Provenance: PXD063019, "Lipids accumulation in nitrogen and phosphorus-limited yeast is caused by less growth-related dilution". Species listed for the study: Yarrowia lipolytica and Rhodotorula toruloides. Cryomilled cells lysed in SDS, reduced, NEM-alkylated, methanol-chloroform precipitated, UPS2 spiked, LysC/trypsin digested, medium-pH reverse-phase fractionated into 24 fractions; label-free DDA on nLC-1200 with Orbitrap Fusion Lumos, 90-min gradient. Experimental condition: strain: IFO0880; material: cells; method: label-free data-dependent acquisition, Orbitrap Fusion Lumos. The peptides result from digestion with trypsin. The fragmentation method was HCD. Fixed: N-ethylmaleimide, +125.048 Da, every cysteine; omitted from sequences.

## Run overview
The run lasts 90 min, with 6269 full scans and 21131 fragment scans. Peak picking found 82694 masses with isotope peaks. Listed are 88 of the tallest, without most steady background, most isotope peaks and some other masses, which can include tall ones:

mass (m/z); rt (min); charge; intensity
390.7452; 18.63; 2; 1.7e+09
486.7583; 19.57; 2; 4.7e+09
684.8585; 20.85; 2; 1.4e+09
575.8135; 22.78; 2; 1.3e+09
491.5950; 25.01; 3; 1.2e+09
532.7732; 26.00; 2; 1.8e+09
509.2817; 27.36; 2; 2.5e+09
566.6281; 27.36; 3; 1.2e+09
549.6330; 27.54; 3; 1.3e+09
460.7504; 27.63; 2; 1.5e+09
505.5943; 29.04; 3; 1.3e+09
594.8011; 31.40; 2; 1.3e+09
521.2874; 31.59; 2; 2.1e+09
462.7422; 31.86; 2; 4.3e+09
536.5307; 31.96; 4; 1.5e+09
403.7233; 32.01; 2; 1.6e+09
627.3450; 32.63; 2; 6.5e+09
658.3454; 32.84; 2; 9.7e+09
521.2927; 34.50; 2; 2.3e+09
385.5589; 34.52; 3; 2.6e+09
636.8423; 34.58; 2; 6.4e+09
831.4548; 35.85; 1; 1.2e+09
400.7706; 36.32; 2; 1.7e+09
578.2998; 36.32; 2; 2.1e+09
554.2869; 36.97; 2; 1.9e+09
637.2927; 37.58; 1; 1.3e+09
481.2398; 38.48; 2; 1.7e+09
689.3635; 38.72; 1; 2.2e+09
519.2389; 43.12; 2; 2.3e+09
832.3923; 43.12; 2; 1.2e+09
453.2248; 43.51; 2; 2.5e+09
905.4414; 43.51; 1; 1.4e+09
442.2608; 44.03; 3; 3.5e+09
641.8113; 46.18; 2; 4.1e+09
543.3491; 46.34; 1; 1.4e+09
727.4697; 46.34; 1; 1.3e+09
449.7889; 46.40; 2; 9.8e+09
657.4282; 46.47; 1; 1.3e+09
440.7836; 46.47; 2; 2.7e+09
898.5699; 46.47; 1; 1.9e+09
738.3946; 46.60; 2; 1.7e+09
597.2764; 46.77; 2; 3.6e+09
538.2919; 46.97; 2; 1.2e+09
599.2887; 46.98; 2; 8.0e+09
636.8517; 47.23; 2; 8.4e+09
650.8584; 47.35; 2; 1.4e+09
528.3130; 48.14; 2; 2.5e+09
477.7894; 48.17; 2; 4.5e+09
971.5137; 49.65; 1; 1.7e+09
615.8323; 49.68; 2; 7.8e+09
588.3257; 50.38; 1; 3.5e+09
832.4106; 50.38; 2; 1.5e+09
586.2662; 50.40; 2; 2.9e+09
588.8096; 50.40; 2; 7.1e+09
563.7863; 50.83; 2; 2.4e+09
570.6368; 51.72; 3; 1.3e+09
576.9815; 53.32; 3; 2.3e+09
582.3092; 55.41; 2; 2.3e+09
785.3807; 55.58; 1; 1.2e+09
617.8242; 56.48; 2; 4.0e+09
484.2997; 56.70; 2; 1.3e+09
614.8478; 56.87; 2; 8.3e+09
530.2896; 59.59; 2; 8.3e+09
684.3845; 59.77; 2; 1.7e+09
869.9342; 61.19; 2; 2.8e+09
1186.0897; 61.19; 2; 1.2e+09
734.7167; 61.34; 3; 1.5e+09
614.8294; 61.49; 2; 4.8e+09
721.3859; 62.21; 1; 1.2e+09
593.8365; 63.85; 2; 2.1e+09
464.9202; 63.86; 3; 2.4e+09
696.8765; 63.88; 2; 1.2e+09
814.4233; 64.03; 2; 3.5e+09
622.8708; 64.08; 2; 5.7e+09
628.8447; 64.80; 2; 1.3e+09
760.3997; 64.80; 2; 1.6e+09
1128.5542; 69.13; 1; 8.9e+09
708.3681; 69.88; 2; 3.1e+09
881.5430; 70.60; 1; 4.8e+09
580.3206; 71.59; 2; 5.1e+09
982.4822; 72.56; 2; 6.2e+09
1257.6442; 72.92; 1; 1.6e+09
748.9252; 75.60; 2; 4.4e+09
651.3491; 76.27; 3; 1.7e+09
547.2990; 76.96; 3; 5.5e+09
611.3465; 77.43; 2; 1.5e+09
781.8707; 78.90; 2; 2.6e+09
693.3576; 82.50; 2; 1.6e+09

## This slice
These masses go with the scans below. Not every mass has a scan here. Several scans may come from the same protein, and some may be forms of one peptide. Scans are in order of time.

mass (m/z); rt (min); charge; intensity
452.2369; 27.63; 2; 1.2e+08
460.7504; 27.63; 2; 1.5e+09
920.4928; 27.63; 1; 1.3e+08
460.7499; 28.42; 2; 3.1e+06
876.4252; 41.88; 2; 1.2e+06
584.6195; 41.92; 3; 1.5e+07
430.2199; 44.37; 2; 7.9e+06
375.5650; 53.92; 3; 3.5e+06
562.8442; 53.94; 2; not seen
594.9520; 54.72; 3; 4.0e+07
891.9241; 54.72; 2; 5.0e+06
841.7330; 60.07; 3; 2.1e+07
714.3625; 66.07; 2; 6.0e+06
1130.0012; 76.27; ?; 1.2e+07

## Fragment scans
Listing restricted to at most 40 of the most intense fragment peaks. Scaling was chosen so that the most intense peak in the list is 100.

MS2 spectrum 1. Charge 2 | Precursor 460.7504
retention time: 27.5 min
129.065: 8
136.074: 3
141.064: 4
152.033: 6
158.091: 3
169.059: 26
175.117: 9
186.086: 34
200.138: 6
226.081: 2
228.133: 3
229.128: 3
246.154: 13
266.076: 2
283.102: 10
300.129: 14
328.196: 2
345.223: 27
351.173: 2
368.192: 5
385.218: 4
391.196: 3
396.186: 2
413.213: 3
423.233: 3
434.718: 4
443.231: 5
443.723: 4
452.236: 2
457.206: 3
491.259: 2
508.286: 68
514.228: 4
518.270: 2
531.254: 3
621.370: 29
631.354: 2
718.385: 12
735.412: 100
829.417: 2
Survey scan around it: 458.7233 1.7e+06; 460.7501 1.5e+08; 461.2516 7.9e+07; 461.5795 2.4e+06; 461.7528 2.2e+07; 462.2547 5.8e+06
Ions assigned: 136.07 -> immonium Y; 158.09 -> a2; 169.06 -> b2-NH3; 175.12 -> y1; 186.09 -> b2; 200.14 -> int(NL-CO); 228.13 -> int(NL); 229.13 -> y2-NH3; 246.15 -> y2; 283.10 -> b3-NH3; 300.13 -> b3; 328.20 -> y3-NH3; 345.22 -> y3; 385.22 -> a4; 391.20 -> int(NLY); 396.19 -> b4-NH3; 413.21 -> b4; 452.24 -> precursor-NH3++; 491.26 -> y4-NH3; 508.29 -> y4; 621.37 -> y5; 718.39 -> y6-NH3; 735.41 -> y6
ID: GQNLYVAR
Confidence in the match: 0.99
Lower-ranked matches: none
Source protein: Polyadenylate-binding protein (AAT19DRAFT_14549, A0A2T0A8G4)

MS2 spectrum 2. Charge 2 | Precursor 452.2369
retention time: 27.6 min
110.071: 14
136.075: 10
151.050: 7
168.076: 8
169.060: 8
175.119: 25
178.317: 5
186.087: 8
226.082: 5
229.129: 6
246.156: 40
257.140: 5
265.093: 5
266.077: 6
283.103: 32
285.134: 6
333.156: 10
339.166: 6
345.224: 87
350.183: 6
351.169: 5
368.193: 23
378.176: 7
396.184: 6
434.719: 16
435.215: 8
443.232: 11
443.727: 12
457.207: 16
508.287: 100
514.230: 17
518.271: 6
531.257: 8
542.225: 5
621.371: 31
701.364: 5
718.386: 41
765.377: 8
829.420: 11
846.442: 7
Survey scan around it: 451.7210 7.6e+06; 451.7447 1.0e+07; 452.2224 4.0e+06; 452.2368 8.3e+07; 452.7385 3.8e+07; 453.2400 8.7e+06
Relative to scan 1, the neutral mass is about 17.03 Da lighter. Recurring here: scan 1's b2, y1, y2, y3, y4 and y5. Moved by the same mass: that scan's b3 to 283.10, b4 to 396.18, y6 to 718.39.
Ions assigned: 136.08 -> immonium Y; 168.08 -> b2-H2O; 169.06 -> b2-NH3; 175.12 -> y1; 186.09 -> b2; 226.08 -> int(QN[-17.0265]); 229.13 -> y2-NH3; 246.16 -> y2; 265.09 -> b3-H2O; 266.08 -> b3-NH3; 283.10 -> b3; 339.17 -> int(QN[-17.0265]L); 345.22 -> y3; 368.19 -> a4; 378.18 -> b4-H2O; 396.18 -> b4; 443.23 -> precursor-H2O++; 443.73 -> precursor-NH3++; 508.29 -> y4; 542.23 -> b5-NH3; 621.37 -> y5; 701.36 -> y6-NH3; 718.39 -> y6; 829.42 -> y7-NH3; 846.44 -> y7
ID: GQN[-17.0265]LYVAR
Confidence in the match: 0.75
Lower-ranked matches: none
Source protein: Polyadenylate-binding protein (AAT19DRAFT_14549, A0A2T0A8G4), if the peptide is right

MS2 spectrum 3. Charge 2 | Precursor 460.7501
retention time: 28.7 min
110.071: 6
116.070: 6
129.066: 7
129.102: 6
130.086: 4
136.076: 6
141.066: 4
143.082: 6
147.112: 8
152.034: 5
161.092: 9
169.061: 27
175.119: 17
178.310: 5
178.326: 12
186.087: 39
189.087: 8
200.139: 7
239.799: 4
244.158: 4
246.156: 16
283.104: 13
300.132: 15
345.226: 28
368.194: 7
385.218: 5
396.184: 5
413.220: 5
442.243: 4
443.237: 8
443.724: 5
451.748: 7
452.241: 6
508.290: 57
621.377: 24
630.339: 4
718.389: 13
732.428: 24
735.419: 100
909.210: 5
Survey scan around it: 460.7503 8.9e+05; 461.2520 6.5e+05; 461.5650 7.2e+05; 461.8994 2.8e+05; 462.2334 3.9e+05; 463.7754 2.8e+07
Same precursor as scan 1. The peaks in common include that scan's b3, b4, y1, y2, y3, y4, y5 and y6.
Ions assigned: 136.08 -> immonium Y; 169.06 -> b2-NH3; 175.12 -> y1; 186.09 -> b2; 246.16 -> y2; 283.10 -> b3-NH3; 300.13 -> b3; 345.23 -> y3; 385.22 -> a4; 396.18 -> b4-NH3; 413.22 -> b4; 451.75 -> precursor-H2O++; 452.24 -> precursor-NH3++; 508.29 -> y4; 621.38 -> y5; 718.39 -> y6-NH3; 735.42 -> y6
ID: GQNLYVAR
Confidence in the match: 0.99
Lower-ranked matches: none
Source protein: Polyadenylate-binding protein (AAT19DRAFT_14549, A0A2T0A8G4)

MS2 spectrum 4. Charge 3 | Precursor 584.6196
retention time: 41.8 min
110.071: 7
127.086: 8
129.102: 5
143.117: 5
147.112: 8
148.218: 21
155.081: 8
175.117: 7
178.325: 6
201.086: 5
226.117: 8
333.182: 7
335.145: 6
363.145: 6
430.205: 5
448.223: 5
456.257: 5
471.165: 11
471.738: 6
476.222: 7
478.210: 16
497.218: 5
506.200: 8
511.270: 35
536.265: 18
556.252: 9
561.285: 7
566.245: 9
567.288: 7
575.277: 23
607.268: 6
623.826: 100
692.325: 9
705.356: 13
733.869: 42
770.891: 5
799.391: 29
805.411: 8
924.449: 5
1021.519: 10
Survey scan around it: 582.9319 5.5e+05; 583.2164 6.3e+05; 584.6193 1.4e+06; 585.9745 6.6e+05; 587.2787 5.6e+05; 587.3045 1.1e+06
Ions assigned: 127.09 -> a2; 155.08 -> b2; 175.12 -> y1; 226.12 -> int(PQ); 478.21 -> a5; 497.22 -> int(PGPGGM); 506.20 -> b5; 511.27 -> y10++; 623.83 -> y12++; 705.36 -> y13++; 733.87 -> y14++; 799.39 -> y15++; 1021.52 -> y10
ID: GPMGYPQPGPGGMPRPR
Confidence in the match: 0.90
Lower-ranked matches: none
Source protein: Polyadenylate-binding protein (AAT19DRAFT_14549, A0A2T0A8G4)

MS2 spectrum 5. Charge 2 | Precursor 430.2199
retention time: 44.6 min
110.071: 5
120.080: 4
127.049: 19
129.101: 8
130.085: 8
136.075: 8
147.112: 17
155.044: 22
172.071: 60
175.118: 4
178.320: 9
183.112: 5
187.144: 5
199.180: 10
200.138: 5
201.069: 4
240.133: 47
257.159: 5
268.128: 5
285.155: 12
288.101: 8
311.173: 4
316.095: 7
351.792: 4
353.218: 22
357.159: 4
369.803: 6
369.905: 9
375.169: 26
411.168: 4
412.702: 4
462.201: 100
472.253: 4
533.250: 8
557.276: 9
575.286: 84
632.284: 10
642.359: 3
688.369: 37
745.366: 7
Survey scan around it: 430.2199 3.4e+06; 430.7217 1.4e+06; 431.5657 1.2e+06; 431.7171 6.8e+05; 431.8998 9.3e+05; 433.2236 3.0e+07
Ions assigned: 129.10 -> y1-H2O; 130.09 -> y1-NH3; 147.11 -> y1; 155.04 -> b2-NH3; 172.07 -> b2; 257.16 -> a3; 268.13 -> b3-NH3; 285.16 -> b3; 288.10 -> int(SC-CO); 316.10 -> int(SC); 357.16 -> y2-H2O; 375.17 -> y2; 462.20 -> y3; 557.28 -> y4-H2O; 575.29 -> y4; 688.37 -> y5
ID: GNILSCK
Confidence in the match: 0.99
Lower-ranked matches: none
Source protein: Polyadenylate-binding protein (AAT19DRAFT_14549, A0A2T0A8G4)

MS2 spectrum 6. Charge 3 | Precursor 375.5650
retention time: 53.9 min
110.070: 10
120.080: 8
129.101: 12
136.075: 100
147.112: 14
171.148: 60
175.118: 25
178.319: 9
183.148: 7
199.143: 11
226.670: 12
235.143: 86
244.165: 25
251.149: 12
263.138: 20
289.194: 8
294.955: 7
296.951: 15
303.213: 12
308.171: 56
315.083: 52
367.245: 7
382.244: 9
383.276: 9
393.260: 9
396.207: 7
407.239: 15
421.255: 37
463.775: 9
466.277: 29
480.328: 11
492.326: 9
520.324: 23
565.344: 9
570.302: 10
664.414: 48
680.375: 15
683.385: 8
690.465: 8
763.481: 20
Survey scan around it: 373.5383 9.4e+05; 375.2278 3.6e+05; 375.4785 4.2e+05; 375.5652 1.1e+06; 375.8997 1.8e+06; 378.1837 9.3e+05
Ions assigned: 110.07 -> immonium H; 129.10 -> y1-H2O; 136.08 -> immonium Y; 147.11 -> y1; 171.15 -> a2; 199.14 -> b2; 244.17 -> y2; 308.17 -> int(GIH); 382.24 -> y7++; 407.24 -> int(VGIH); 421.26 -> int(GIHI); 463.78 -> y8++; 664.41 -> y6; 763.48 -> y7
ID: VVYVGIHIPK
Confidence in the match: 0.99
Lower-ranked matches: none
Source protein: Polyadenylate-binding protein (AAT19DRAFT_14549, A0A2T0A8G4)

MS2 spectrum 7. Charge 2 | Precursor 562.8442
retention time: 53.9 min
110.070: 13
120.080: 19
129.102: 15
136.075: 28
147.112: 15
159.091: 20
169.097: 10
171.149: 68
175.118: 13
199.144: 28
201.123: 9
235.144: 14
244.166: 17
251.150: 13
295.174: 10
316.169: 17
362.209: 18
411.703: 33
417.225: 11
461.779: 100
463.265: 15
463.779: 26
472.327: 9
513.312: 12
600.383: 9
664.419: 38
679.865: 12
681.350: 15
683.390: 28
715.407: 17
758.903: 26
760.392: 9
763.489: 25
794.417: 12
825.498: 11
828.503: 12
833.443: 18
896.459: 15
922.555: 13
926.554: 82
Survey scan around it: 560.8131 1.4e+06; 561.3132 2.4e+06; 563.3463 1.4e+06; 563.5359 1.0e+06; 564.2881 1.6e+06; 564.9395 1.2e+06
The same neutral mass as scan 6, at another charge and at about the same time. Shared peaks include that scan's b2, y1, y2, y6, y7 and y8++.
Ions assigned: 110.07 -> immonium H; 129.10 -> y1-H2O; 136.08 -> immonium Y; 147.11 -> y1; 171.15 -> a2; 199.14 -> b2; 244.17 -> y2; 251.15 -> int(IH); 362.21 -> b3; 463.78 -> y8++; 513.31 -> y9++; 664.42 -> y6; 763.49 -> y7; 926.55 -> y8
ID: VVYVGIHIPK
Confidence in the match: 0.99
Lower-ranked matches: none
Source protein: Polyadenylate-binding protein (AAT19DRAFT_14549, A0A2T0A8G4)

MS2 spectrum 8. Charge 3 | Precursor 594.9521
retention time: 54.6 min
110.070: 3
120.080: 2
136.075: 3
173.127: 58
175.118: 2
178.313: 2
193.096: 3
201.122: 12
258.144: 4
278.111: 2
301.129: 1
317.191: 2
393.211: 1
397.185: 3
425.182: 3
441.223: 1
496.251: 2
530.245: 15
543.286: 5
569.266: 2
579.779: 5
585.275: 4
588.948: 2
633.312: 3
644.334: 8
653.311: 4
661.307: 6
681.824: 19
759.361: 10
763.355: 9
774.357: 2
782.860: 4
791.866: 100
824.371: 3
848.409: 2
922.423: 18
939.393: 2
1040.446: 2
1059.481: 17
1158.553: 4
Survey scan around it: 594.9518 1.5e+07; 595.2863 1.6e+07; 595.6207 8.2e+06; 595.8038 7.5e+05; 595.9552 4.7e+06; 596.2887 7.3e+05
Ions assigned: 110.07 -> immonium H; 120.08 -> immonium F; 136.08 -> immonium Y; 173.13 -> a2; 175.12 -> y1; 201.12 -> b2; 258.14 -> b3; 278.11 -> int(GYG); 301.13 -> int(HY); 317.19 -> y3; 425.18 -> int(GYGF); 441.22 -> int(GFVH); 530.25 -> y9++; 543.29 -> y5; 579.78 -> y10++; 588.95 -> precursor-H2O+++; 644.33 -> y6; 653.31 -> y11++; 681.82 -> y12++; 759.36 -> y7; 763.36 -> y13++; 782.86 -> y14-H2O++; 791.87 -> y14++; 848.41 -> y15++; 922.42 -> y8; 1059.48 -> y9; 1158.55 -> y10
ID: SLGYGFVHYDTPEAAR
Confidence in the match: 0.99
Lower-ranked matches: none
Source protein: Polyadenylate-binding protein (AAT19DRAFT_14549, A0A2T0A8G4)

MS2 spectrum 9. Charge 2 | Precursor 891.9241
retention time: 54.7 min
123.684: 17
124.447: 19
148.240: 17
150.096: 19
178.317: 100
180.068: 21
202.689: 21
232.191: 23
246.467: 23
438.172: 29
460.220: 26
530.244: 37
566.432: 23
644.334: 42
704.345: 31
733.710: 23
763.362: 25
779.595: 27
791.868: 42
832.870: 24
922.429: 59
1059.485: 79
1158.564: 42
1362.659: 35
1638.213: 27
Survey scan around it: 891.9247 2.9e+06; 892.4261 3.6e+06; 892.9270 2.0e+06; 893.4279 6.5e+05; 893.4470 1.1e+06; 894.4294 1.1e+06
The same neutral mass as scan 8, at another charge and at about the same time. Recurring here: that scan's y6, y8, y9, y9++, y10, y13++ and y14++.
Ions assigned: 460.22 -> b5-H2O; 530.24 -> y9++; 644.33 -> y6; 763.36 -> y13++; 791.87 -> y14++; 922.43 -> y8; 1059.49 -> y9; 1158.56 -> y10; 1362.66 -> y12
ID: SLGYGFVHYDTPEAAR
Confidence in the match: 0.90
Lower-ranked matches: none
Source protein: Polyadenylate-binding protein (AAT19DRAFT_14549, A0A2T0A8G4)

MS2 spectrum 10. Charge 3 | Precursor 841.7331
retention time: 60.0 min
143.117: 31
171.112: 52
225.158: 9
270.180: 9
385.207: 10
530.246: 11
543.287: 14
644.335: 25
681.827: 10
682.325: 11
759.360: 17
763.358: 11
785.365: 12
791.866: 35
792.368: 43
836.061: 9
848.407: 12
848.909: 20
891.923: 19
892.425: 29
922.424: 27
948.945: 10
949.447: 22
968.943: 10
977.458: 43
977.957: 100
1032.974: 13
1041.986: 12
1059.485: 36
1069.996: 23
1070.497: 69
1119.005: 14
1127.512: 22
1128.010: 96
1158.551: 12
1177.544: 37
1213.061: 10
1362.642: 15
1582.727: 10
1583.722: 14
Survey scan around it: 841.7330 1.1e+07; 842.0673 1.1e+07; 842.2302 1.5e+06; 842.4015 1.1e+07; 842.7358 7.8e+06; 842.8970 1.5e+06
Relative to scan 8, this peptide measures about 740.34 Da heavier. Recurring here: scan 8's y8, y9, y9++, y10, y12++, y13++, y14++ and y15++.
Ions assigned: 143.12 -> a2; 171.11 -> b2; 270.18 -> b3; 385.21 -> b4; 530.25 -> y9++; 543.29 -> y5; 644.34 -> y6; 681.83 -> y12++; 682.33 -> y12++ M+1; 759.36 -> y7; 763.36 -> y13++; 791.87 -> y14++; 792.37 -> y14++ M+1; 836.06 -> precursor-NH3+++; 848.41 -> y15++; 848.91 -> y15++ M+1; 891.92 -> y16++; 892.43 -> y16++ M+1; 922.42 -> y8; 948.95 -> y17++; 949.45 -> y17++ M+1; 968.94 -> y18-NH3++; 977.46 -> y18++; 1032.97 -> y19-NH3++; 1059.49 -> y9; 1070.00 -> y20++; 1119.01 -> y21-NH3++; 1127.51 -> y21++; 1158.55 -> y10; 1362.64 -> y12; 1582.73 -> y14; 1583.72 -> y14 M+1
ID: VAVDGQGNSLGYGFVHYDTPEAAR
Confidence in the match: 0.99
Lower-ranked matches: none
Source protein: Polyadenylate-binding protein (AAT19DRAFT_14549, A0A2T0A8G4)

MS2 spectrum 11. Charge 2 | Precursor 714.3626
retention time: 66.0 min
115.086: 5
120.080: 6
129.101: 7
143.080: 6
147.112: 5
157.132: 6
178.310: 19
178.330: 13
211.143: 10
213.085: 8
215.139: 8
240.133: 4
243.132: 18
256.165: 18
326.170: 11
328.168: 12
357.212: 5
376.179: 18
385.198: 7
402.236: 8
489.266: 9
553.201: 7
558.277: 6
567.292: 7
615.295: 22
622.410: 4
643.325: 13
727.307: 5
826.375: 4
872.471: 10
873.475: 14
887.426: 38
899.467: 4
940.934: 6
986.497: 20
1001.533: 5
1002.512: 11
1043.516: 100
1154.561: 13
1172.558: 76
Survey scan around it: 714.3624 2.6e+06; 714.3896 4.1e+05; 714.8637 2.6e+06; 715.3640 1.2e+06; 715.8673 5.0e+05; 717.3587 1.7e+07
Ions assigned: 115.09 -> a2; 129.10 -> y1-H2O; 143.08 -> b2; 147.11 -> y1; 215.14 -> int(IE-CO); 243.13 -> int(IE); 256.17 -> b3; 376.18 -> y3; 489.27 -> y4; 643.33 -> y12++; 826.38 -> b9; 887.43 -> y8; 986.50 -> y9; 1043.52 -> y10; 1172.56 -> y11
ID: AAIEGVN[-17.0265]GMLLNDK
Confidence in the match: 0.70
Lower-ranked matches: none
Source protein: Polyadenylate-binding protein (AAT19DRAFT_14549, A0A2T0A8G4), if the peptide is right

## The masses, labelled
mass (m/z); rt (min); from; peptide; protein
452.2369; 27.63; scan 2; GQN[-17.0265]LYVAR (uncertain); Polyadenylate-binding protein (A0A2T0A8G4), if the peptide is right
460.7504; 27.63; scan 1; GQNLYVAR; Polyadenylate-binding protein (A0A2T0A8G4)
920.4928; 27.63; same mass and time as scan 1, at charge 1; GQNLYVAR; Polyadenylate-binding protein (A0A2T0A8G4)
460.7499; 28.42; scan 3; GQNLYVAR; Polyadenylate-binding protein (A0A2T0A8G4)
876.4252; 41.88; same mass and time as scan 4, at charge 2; GPMGYPQPGPGGMPRPR; Polyadenylate-binding protein (A0A2T0A8G4)
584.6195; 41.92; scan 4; GPMGYPQPGPGGMPRPR; Polyadenylate-binding protein (A0A2T0A8G4)
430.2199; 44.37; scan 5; GNILSCK; Polyadenylate-binding protein (A0A2T0A8G4)
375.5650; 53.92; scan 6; VVYVGIHIPK; Polyadenylate-binding protein (A0A2T0A8G4)
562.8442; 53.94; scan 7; VVYVGIHIPK; Polyadenylate-binding protein (A0A2T0A8G4)
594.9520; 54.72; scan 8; SLGYGFVHYDTPEAAR; Polyadenylate-binding protein (A0A2T0A8G4)
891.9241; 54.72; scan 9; SLGYGFVHYDTPEAAR; Polyadenylate-binding protein (A0A2T0A8G4)
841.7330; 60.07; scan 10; VAVDGQGNSLGYGFVHYDTPEAAR; Polyadenylate-binding protein (A0A2T0A8G4)
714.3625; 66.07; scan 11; AAIEGVN[-17.0265]GMLLNDK (uncertain); Polyadenylate-binding protein (A0A2T0A8G4), if the peptide is right
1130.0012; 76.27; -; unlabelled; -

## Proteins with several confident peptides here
- Scans 1, 3, 4, 5, 6, 7, 8, 9 and 10: 6 peptides of Polyadenylate-binding protein (AAT19DRAFT_14549, A0A2T0A8G4). These scans cover residues 185-215, 230-239, 321-328 and 488-504 of its 715 residues. Scans 2 and 11 may belong here too.